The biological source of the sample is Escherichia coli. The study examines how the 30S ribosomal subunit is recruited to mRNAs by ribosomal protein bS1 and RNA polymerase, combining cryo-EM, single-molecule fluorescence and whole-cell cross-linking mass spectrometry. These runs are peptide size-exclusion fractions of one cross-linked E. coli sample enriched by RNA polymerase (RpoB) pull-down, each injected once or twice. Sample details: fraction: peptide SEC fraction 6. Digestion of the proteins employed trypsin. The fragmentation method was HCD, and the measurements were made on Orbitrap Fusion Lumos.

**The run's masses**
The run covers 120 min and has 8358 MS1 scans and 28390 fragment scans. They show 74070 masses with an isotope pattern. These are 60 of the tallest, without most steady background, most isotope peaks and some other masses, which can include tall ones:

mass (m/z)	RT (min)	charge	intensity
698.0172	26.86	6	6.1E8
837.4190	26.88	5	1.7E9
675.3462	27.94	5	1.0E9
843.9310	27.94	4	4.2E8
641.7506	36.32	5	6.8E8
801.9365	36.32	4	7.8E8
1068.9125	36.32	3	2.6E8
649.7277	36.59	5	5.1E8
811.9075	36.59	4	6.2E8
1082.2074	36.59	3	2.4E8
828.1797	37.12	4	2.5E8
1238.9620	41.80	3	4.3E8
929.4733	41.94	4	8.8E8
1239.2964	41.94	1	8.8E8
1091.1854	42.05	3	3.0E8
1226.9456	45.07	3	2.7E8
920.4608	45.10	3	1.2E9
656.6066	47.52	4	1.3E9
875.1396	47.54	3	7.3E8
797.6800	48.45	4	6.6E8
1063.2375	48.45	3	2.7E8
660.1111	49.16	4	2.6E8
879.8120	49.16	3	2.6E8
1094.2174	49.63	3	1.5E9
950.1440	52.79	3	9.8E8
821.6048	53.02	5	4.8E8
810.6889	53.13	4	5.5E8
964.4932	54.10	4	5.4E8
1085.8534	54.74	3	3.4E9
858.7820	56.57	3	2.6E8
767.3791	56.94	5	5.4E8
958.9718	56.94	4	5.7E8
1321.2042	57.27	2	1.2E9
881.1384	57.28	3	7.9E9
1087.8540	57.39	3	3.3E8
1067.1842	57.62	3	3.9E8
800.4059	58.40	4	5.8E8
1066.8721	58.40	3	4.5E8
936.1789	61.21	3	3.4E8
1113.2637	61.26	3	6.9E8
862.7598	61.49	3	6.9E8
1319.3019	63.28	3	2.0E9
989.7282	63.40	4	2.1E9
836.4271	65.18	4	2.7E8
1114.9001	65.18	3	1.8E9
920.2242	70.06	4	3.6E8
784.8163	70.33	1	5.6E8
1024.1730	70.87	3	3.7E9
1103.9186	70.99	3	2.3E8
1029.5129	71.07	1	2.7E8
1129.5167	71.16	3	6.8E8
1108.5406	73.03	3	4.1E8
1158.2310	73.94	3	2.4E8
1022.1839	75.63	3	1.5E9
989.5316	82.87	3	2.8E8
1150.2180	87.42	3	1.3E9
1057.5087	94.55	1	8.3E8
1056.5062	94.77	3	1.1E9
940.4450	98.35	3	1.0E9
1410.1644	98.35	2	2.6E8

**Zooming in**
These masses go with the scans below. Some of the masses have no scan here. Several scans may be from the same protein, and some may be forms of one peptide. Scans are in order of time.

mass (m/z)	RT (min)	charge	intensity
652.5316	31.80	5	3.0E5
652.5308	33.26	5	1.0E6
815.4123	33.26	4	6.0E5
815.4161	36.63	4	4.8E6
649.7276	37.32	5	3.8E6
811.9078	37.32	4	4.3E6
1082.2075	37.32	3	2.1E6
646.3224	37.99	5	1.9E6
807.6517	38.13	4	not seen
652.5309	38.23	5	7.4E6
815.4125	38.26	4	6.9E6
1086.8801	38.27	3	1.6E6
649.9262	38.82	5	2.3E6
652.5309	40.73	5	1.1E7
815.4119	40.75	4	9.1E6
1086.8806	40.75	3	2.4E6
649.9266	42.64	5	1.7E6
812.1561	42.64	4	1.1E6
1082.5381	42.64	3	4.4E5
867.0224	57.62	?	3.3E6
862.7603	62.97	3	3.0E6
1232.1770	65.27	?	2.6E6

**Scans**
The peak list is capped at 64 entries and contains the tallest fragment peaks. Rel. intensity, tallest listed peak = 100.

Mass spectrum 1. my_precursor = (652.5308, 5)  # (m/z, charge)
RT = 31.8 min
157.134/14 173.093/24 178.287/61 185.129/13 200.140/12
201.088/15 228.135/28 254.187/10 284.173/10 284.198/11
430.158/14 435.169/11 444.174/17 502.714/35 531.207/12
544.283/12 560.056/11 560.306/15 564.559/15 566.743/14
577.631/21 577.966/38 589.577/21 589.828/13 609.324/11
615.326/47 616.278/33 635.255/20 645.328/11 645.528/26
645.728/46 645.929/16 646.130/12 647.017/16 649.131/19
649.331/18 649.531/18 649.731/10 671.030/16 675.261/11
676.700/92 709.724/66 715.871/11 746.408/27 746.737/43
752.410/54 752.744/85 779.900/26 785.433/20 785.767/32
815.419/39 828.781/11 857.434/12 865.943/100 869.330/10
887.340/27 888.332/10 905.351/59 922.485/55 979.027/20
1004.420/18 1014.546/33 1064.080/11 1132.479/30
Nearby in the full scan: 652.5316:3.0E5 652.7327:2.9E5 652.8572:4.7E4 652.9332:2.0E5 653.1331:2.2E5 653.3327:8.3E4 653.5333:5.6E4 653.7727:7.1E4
Hits: unassigned

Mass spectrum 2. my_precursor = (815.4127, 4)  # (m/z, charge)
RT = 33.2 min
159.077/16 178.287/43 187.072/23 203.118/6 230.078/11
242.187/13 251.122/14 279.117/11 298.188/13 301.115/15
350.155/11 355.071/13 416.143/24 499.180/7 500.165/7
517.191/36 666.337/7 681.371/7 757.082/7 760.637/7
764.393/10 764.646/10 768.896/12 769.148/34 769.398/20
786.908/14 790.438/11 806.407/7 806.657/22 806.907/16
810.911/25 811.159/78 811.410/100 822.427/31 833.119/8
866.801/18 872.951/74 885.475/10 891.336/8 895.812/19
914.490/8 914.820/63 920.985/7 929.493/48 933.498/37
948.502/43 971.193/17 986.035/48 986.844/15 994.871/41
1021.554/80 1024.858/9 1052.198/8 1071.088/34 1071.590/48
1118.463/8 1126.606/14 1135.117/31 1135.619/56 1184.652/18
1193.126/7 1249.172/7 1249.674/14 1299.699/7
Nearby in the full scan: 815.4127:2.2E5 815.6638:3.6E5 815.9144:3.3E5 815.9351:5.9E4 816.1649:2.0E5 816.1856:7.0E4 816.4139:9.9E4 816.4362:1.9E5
Hits: {"DANDTGSTEVQVALLTAQINHLQGHFAE(+14.02)HK": 0.40, "DANDTGSTEVQVALLTAQINHLQGHFAEHK(+14.02)": 0.15}
Too few site-determining ions to place the modification firmly.
Peak identities for the leading candidate:
666.337 y11++
786.908 y13++
822.427 y14++
872.951 y15++
929.493 y16++
986.035 y17++
1021.554 y18++
681.371 y18+++
1071.088 y19++
1135.117 y20++
757.082 y20+++
1184.652 y21++
1249.172 y22++
833.119 y22+++
1299.699 y23++
866.801 y23+++
895.812 y24+++
914.820 y25+++
948.502 y26+++
986.844 y27+++
1024.858 y28+++
768.896 y28++++
187.072 b2
301.115 b3
416.143 b4
517.191 b5
891.336 b9
1118.463 b11
764.393 y6-H2O
920.985 y16-NH3++
1126.606 y20-NH3++
499.180 b5-H2O
500.165 b5-NH3
159.077 a2
810.911 p-H2O++++
811.159 p-NH3++++
230.078 int(ND)
769.148 y28++++ isotope
769.398 y28++++ 2nd isotope
811.410 p-NH3++++ isotope
1071.590 y19++ isotope
1135.619 y20++ isotope
1249.674 y22++ isotope

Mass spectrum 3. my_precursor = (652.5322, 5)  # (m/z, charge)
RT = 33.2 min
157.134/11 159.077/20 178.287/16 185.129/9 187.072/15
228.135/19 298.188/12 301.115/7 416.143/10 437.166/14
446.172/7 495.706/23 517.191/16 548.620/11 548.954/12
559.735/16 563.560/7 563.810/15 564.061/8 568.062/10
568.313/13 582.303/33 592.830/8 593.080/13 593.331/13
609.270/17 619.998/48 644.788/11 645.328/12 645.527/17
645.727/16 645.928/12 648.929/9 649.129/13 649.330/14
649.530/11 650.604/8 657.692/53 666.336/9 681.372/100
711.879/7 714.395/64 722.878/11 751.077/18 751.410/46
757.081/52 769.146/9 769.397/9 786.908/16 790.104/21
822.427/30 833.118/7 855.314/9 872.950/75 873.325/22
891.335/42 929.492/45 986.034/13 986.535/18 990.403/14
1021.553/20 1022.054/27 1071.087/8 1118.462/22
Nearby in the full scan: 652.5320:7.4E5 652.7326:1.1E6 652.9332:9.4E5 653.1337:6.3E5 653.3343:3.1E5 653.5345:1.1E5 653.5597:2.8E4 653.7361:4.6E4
Hits: {"DANDTGSTEVQVALLTAQINHLQGHFAE(+14.02)HK": 0.55, "DANDTGSTEVQVALLTAQINHLQGHFAEHK(+14.02)": 0.10}
Too few site-determining ions to place the modification firmly.
Peak identities for the leading candidate:
666.336 y11++
722.878 y12++
786.908 y13++
822.427 y14++
548.620 y14+++
872.950 y15++
582.303 y15+++
929.492 y16++
619.998 y16+++
986.034 y17++
657.692 y17+++
1021.553 y18++
681.372 y18+++
1071.087 y19++
714.395 y19+++
757.081 y20+++
790.104 y21+++
833.118 y22+++
187.072 b2
301.115 b3
416.143 b4
517.191 b5
891.335 b9
990.403 b10
1118.462 b11
873.325 b9-H2O
159.077 a2
648.929 p-H2O^5
649.129 p-NH3^5
157.134 int(AL-CO)
185.129 int(AL)
228.135 int(VQ)
548.954 y14+++ isotope
649.330 p-NH3^5 isotope
649.530 p-NH3^5 2nd isotope
986.535 y17++ isotope
1022.054 y18++ isotope

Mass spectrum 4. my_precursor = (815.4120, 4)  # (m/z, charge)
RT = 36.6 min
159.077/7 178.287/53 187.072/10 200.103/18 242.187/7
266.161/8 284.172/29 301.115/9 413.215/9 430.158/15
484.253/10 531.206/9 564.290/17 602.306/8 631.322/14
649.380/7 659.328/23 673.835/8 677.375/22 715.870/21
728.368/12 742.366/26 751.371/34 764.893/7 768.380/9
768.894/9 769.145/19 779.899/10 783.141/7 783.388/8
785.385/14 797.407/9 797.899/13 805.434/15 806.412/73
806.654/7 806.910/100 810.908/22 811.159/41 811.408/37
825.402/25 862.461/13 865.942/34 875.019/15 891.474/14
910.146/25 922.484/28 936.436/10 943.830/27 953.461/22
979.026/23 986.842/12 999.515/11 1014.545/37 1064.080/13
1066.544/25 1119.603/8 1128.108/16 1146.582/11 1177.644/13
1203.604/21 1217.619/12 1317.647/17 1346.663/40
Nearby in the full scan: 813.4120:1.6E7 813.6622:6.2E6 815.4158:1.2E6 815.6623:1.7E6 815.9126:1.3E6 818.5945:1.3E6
Hits: not identified

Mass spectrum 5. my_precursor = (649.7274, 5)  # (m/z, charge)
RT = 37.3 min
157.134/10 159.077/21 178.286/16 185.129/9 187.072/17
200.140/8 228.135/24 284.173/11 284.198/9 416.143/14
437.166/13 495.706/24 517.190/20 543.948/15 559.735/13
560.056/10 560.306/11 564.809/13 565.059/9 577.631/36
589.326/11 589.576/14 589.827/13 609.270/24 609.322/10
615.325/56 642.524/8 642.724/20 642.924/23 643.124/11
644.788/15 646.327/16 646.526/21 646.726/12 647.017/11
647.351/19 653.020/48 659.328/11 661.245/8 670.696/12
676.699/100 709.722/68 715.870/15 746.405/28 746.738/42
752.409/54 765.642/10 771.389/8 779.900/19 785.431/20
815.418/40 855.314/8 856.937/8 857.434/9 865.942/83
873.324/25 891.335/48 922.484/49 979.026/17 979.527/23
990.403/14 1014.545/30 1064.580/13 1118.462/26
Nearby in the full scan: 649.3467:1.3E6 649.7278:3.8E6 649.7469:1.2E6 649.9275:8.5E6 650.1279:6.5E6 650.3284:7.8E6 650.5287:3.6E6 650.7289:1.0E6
Hits: {"DANDTGSTEVQVALLTAQINHLQGHFAEHK": 0.99}
Peak identities:
284.173 y2
659.328 y11++
715.870 y12++
779.900 y13++
815.418 y14++
543.948 y14+++
865.942 y15++
577.631 y15+++
922.484 y16++
615.325 y16+++
979.026 y17++
653.020 y17+++
1014.545 y18++
676.699 y18+++
709.722 y19+++
752.409 y20+++
785.431 y21+++
187.072 b2
416.143 b4
517.190 b5
661.245 b7
891.335 b9
990.403 b10
1118.462 b11
771.389 y13-NH3++
856.937 y15-H2O++
857.434 y15-NH3++
873.324 b9-H2O
159.077 a2
646.327 p-NH3^5
157.134 int(AL-CO)
185.129 int(AL)
200.140 int(VQ-CO)
228.135 int(VQ)
284.198 int(VAL)
646.526 p-NH3^5 isotope
646.726 p-NH3^5 2nd isotope
979.527 y17++ isotope

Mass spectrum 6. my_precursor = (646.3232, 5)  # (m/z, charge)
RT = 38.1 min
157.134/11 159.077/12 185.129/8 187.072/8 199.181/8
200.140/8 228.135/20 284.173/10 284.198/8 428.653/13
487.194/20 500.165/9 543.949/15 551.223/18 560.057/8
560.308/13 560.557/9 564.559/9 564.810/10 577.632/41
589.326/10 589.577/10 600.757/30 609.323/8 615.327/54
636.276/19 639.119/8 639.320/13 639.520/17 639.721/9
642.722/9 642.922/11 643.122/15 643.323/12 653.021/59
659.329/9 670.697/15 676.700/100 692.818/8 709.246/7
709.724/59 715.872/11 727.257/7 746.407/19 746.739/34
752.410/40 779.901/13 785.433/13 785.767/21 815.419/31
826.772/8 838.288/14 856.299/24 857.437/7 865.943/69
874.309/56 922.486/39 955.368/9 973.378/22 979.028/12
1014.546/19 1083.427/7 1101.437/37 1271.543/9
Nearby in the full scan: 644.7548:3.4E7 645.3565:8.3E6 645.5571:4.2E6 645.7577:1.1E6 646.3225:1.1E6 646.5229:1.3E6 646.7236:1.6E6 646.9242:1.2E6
Hits: {"DAN(-17.03)DTGSTEVQVALLTAQINHLQGHFAEHK": 0.35}
Peak identities:
284.173 y2
659.329 y11++
715.872 y12++
779.901 y13++
815.419 y14++
543.949 y14+++
865.943 y15++
577.632 y15+++
922.486 y16++
615.327 y16+++
979.028 y17++
653.021 y17+++
1014.546 y18++
676.700 y18+++
709.724 y19+++
752.410 y20+++
785.433 y21+++
187.072 b2
500.165 b5
874.309 b9
973.378 b10
1101.437 b11
1271.543 b13
857.437 y15-NH3++
727.257 b8-H2O
856.299 b9-H2O
955.368 b10-H2O
1083.427 b11-H2O
159.077 a2
642.722 p-H2O^5
642.922 p-NH3^5
157.134 int(AL-CO)
185.129 int(AL)
200.140 int(VQ-CO)
228.135 int(VQ)
284.198 int(VAL)
643.122 p-NH3^5 isotope
643.323 p-NH3^5 2nd isotope
785.767 y21+++ isotope

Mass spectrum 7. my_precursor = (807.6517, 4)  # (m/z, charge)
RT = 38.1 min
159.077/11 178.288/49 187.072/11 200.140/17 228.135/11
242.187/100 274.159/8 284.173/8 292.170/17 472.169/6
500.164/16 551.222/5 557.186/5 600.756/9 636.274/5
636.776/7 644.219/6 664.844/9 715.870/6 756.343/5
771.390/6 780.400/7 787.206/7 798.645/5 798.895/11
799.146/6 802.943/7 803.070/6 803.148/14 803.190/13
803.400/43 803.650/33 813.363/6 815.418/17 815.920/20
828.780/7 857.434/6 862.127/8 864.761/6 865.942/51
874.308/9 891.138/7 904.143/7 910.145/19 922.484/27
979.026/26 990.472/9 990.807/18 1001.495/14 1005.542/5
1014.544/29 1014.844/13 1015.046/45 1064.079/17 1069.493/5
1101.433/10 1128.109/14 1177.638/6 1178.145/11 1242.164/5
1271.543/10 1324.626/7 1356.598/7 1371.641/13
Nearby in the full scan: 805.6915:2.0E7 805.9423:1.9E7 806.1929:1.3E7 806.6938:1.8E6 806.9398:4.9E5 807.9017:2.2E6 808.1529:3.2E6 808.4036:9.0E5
Compared with scan 5, the neutral mass is about 17.02 Da lighter. Shared peaks include scan 5's b2, y2, y12++, y14++, y15++, y16++, y17++ and y18++. Shifted by that mass: that scan's b5 to 500.164, b7 to 644.219, b9 to 874.308, b11 to 1101.433.
Hits: {"DAN(-17.03)DTGSTEVQVALLTAQINHLQGHFAEHK": 0.70}
Peak identities:
284.173 y2
715.870 y12++
815.418 y14++
865.942 y15++
922.484 y16++
979.026 y17++
1014.544 y18++
1064.079 y19++
1128.109 y20++
1177.638 y21++
1242.164 y22++
862.127 y23+++
891.138 y24+++
910.145 y25+++
187.072 b2
500.164 b5
557.186 b6
644.219 b7
874.308 b9
1101.433 b11
1271.543 b13
771.390 y13-NH3++
857.434 y15-NH3++
1005.542 y18-H2O++
159.077 a2
472.169 a5
803.148 p-H2O++++
803.400 p-NH3++++
200.140 int(VQ-CO)
228.135 int(VQ)
803.650 p-NH3++++ isotope
815.920 y14++ isotope
1015.046 y18++ isotope
1178.145 y21++ isotope

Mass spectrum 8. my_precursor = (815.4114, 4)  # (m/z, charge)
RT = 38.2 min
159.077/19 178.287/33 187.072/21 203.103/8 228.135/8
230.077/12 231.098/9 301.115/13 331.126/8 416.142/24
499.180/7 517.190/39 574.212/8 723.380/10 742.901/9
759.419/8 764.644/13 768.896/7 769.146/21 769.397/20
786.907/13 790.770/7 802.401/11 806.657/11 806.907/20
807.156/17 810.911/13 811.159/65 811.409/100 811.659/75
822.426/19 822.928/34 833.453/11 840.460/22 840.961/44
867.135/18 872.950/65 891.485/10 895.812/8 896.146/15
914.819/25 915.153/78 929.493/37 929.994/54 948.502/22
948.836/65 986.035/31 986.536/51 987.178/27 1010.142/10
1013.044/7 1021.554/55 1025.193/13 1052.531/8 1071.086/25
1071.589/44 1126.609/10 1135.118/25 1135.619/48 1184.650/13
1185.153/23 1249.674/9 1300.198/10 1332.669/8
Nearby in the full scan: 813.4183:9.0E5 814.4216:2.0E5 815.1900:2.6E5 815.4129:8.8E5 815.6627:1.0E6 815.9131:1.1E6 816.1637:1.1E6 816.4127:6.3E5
Hits: {"DANDTGSTEVQVALLTAQINHLQGHFAE(+14.02)HK": 0.30}
Peak identities:
786.907 y13++
822.426 y14++
872.950 y15++
929.493 y16++
986.035 y17++
1021.554 y18++
1071.086 y19++
1135.118 y20++
1184.650 y21++
895.812 y24+++
914.819 y25+++
948.502 y26+++
768.896 y28++++
187.072 b2
301.115 b3
416.142 b4
517.190 b5
574.212 b6
1013.044 y18-NH3++
1126.609 y20-NH3++
499.180 b5-H2O
159.077 a2
810.911 p-H2O++++
811.159 p-NH3++++
331.126 int(NDT)
769.146 y28++++ isotope
769.397 y28++++ 2nd isotope
811.409 p-NH3++++ isotope
811.659 p-NH3++++ 2nd isotope
822.928 y14++ isotope
896.146 y24+++ isotope
915.153 y25+++ isotope
929.994 y16++ isotope
948.836 y26+++ isotope
986.536 y17++ isotope
1071.589 y19++ isotope
1135.619 y20++ isotope
1185.153 y21++ isotope

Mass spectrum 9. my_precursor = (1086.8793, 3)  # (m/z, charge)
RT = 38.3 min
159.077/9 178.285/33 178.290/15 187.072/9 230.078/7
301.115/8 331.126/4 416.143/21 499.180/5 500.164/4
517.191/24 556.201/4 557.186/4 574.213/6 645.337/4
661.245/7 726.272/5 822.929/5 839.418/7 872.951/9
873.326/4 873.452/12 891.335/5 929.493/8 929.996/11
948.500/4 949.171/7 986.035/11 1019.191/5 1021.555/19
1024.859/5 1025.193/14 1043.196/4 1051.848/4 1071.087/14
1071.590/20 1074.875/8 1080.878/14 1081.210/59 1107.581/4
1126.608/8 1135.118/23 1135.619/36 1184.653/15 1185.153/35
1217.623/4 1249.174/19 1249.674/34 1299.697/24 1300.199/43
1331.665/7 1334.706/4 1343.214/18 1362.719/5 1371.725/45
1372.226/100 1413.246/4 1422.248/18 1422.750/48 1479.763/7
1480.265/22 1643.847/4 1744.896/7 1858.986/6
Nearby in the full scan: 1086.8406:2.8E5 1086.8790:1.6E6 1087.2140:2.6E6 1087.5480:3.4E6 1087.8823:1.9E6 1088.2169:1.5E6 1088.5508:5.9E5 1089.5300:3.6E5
Against scan 5, this peptide measures about 14.02 Da heavier. The peaks in common include that scan's b2, b4, b5, b7 and b9. Moved by the same mass, divided by the ion's charge: that scan's y15++ to 872.951, y16++ to 929.493, y17++ to 986.035, y18++ to 1021.555.
Hits: {"DANDTGSTEVQVALLTAQINHLQGHFAE(+14.02)HK": 0.85}
Peak identities:
645.337 y5
839.418 y7
1217.623 y10
1331.665 y11
1643.847 y14
1744.896 y15
872.951 y15++
929.493 y16++
986.035 y17++
1021.555 y18++
1071.087 y19++
1135.118 y20++
1184.653 y21++
1249.174 y22++
1299.697 y23++
1343.214 y24++
1371.725 y25++
1422.248 y26++
1479.763 y27++
1024.859 y28+++
187.072 b2
301.115 b3
416.143 b4
517.191 b5
574.213 b6
661.245 b7
891.335 b9
1126.608 y20-NH3++
1334.706 y24-NH3++
1362.719 y25-H2O++
1413.246 y26-H2O++
499.180 b5-H2O
500.164 b5-NH3
556.201 b6-H2O
557.186 b6-NH3
873.326 b9-H2O
159.077 a2
1080.878 p-H2O+++
1081.210 p-NH3+++
230.078 int(ND)
331.126 int(NDT)
873.452 y15++ isotope
929.996 y16++ isotope
1025.193 y28+++ isotope
1071.590 y19++ isotope
1135.619 y20++ isotope
1185.153 y21++ isotope
1249.674 y22++ isotope
1300.199 y23++ isotope
1372.226 y25++ isotope
1422.750 y26++ isotope
1480.265 y27++ isotope

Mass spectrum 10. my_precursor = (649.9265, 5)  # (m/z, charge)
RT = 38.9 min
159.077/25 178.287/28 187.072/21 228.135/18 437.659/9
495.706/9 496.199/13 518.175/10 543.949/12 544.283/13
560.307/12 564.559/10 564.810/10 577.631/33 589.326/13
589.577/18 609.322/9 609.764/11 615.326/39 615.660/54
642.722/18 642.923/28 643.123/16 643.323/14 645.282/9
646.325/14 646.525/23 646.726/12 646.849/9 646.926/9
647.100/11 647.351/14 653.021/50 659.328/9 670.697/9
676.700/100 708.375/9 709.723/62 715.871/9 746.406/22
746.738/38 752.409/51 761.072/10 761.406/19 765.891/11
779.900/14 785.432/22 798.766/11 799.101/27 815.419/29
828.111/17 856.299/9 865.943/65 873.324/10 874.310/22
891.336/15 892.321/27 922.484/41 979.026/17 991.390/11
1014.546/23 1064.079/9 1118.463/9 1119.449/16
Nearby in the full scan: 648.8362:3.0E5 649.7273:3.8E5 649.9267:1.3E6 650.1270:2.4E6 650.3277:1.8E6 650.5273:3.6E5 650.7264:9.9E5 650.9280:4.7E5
Compared with scan 5, this peptide measures about 1.00 Da heavier. Recurring here: scan 5's y16+++, y17++, y17+++, y18++, y18+++, y19+++, y20+++ and y21+++. Shifted by that mass: scan 5's b5 to 518.175, b9 to 892.321, b10 to 991.390, b11 to 1119.449.
Hits: {"DAN(+0.98)DTGSTEVQVALLTAQINHLQGHFAEHK": 0.80}
Peak identities:
659.328 y11++
715.871 y12++
779.900 y13++
815.419 y14++
543.949 y14+++
865.943 y15++
577.631 y15+++
922.484 y16++
615.326 y16+++
979.026 y17++
653.021 y17+++
1014.546 y18++
676.700 y18+++
1064.079 y19++
709.723 y19+++
752.409 y20+++
785.432 y21+++
187.072 b2
518.175 b5
892.321 b9
991.390 b10
1119.449 b11
874.310 b9-H2O
159.077 a2
646.325 p-H2O^5
646.525 p-NH3^5
228.135 int(VQ)
544.283 y14+++ isotope
615.660 y16+++ isotope
646.726 p-NH3^5 isotope
646.926 p-NH3^5 2nd isotope

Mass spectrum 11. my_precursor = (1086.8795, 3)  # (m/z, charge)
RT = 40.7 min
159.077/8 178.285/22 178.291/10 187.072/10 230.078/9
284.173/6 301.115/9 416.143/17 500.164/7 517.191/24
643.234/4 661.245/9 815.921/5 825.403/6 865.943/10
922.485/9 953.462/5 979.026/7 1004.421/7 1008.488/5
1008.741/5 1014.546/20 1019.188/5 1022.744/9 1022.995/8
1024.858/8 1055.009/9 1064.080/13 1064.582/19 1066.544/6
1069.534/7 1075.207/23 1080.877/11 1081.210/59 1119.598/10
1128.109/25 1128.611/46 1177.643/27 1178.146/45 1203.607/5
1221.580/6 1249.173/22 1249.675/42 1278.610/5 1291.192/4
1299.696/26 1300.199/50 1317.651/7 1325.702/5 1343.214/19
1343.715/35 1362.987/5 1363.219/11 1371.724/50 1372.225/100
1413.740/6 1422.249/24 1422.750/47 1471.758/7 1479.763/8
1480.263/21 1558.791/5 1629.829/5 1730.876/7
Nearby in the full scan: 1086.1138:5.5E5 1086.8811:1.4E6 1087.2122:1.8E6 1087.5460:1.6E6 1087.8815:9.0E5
Same precursor as scan 9, but 2 min later. A modification may sit on another residue here, which would move the fragments between the two sites. Shared peaks include scan 9's b7, y22++, y23++, y24++, y25++, y26++, y27++ and y28+++.
Hits: {"DANDTGSTE(+14.02)VQVALLTAQINHLQGHFAEHK": 0.90}
Peak identities:
284.173 y2
825.403 y7
953.462 y8
1066.544 y9
1203.607 y10
1317.651 y11
1558.791 y13
1730.876 y15
865.943 y15++
922.485 y16++
979.026 y17++
1014.546 y18++
1064.080 y19++
1128.109 y20++
1177.643 y21++
1249.173 y22++
1299.696 y23++
1343.214 y24++
1371.724 y25++
1422.249 y26++
1479.763 y27++
1024.858 y28+++
187.072 b2
301.115 b3
416.143 b4
517.191 b5
661.245 b7
1004.421 b10
1119.598 y20-NH3++
1291.192 y23-NH3++
1363.219 y25-NH3++
1413.740 y26-NH3++
500.164 b5-NH3
643.234 b7-H2O
159.077 a2
1080.877 p-H2O+++
1081.210 p-NH3+++
230.078 int(ND)
1064.582 y19++ isotope
1128.611 y20++ isotope
1178.146 y21++ isotope
1249.675 y22++ isotope
1300.199 y23++ isotope
1343.715 y24++ isotope
1372.225 y25++ isotope
1422.750 y26++ isotope
1480.263 y27++ isotope

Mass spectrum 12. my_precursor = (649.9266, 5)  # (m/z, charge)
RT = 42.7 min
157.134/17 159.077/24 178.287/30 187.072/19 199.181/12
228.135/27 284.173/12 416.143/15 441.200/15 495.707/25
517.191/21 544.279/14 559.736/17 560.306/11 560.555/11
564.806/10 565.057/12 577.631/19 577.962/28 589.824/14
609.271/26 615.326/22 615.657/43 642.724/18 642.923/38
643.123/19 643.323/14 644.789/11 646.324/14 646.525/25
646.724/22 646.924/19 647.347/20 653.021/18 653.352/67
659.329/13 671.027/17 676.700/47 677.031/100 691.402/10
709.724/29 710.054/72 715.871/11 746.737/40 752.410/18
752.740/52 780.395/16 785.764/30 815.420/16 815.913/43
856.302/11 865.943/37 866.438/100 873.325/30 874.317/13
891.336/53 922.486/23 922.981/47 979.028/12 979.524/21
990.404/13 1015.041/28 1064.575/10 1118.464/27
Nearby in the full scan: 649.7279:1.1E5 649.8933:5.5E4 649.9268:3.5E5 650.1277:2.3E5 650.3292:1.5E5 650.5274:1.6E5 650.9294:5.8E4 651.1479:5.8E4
Relative to scan 5, the neutral mass is about 1.00 Da heavier. The peaks in common include scan 5's b4, b5, b9, b10, b11, y2, y11++ and y12++. Shifted by that mass, divided by the ion's charge: that scan's y13++ to 780.395, y14++ to 815.913, y14+++ to 544.279, y15++ to 866.438, y15+++ to 577.962.
Hits: {"DANDTGSTEVQVALLTAQ(+0.98)INHLQGHFAEHK": 0.90}
Peak identities:
284.173 y2
659.329 y11++
715.871 y12++
780.395 y13++
815.913 y14++
544.279 y14+++
866.438 y15++
577.962 y15+++
922.981 y16++
615.657 y16+++
979.524 y17++
653.352 y17+++
1015.041 y18++
677.031 y18+++
1064.575 y19++
710.054 y19+++
752.740 y20+++
785.764 y21+++
187.072 b2
416.143 b4
517.191 b5
891.336 b9
990.404 b10
1118.464 b11
873.325 b9-H2O
874.317 b9-NH3
159.077 a2
646.324 p-H2O^5
646.525 p-NH3^5
228.135 int(VQ)
646.724 p-NH3^5 isotope
646.924 p-NH3^5 2nd isotope

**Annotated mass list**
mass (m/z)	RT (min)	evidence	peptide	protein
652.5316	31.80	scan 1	unlabelled	-
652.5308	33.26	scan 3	DANDTGSTEVQVALLTAQINHLQGHFAE(+14.02)HK (uncertain)	rpsO, if the peptide is right
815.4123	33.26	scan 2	DANDTGSTEVQVALLTAQINHLQGHFAE(+14.02)HK (only a guess)	rpsO, if the peptide is right
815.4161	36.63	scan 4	unlabelled	-
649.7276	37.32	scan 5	DANDTGSTEVQVALLTAQINHLQGHFAEHK	rpsO
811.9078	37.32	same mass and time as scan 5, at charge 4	DANDTGSTEVQVALLTAQINHLQGHFAEHK	rpsO
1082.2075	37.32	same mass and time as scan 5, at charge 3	DANDTGSTEVQVALLTAQINHLQGHFAEHK	rpsO
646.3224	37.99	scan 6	DAN(-17.03)DTGSTEVQVALLTAQINHLQGHFAEHK (only a guess)	rpsO, if the peptide is right
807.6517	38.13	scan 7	DAN(-17.03)DTGSTEVQVALLTAQINHLQGHFAEHK (uncertain)	rpsO, if the peptide is right
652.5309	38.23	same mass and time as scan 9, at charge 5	DANDTGSTEVQVALLTAQINHLQGHFAE(+14.02)HK	rpsO
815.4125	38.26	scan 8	DANDTGSTEVQVALLTAQINHLQGHFAE(+14.02)HK (only a guess)	rpsO, if the peptide is right
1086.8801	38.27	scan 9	DANDTGSTEVQVALLTAQINHLQGHFAE(+14.02)HK	rpsO
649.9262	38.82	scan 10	DAN(+0.98)DTGSTEVQVALLTAQINHLQGHFAEHK (uncertain)	rpsO, if the peptide is right
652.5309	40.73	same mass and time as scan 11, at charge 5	DANDTGSTE(+14.02)VQVALLTAQINHLQGHFAEHK	rpsO
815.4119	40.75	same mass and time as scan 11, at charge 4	DANDTGSTE(+14.02)VQVALLTAQINHLQGHFAEHK	rpsO
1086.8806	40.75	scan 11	DANDTGSTE(+14.02)VQVALLTAQINHLQGHFAEHK	rpsO
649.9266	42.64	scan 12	DANDTGSTEVQVALLTAQ(+0.98)INHLQGHFAEHK	rpsO
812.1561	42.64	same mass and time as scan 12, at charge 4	DANDTGSTEVQVALLTAQ(+0.98)INHLQGHFAEHK	rpsO
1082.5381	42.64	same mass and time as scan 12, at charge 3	DANDTGSTEVQVALLTAQ(+0.98)INHLQGHFAEHK	rpsO
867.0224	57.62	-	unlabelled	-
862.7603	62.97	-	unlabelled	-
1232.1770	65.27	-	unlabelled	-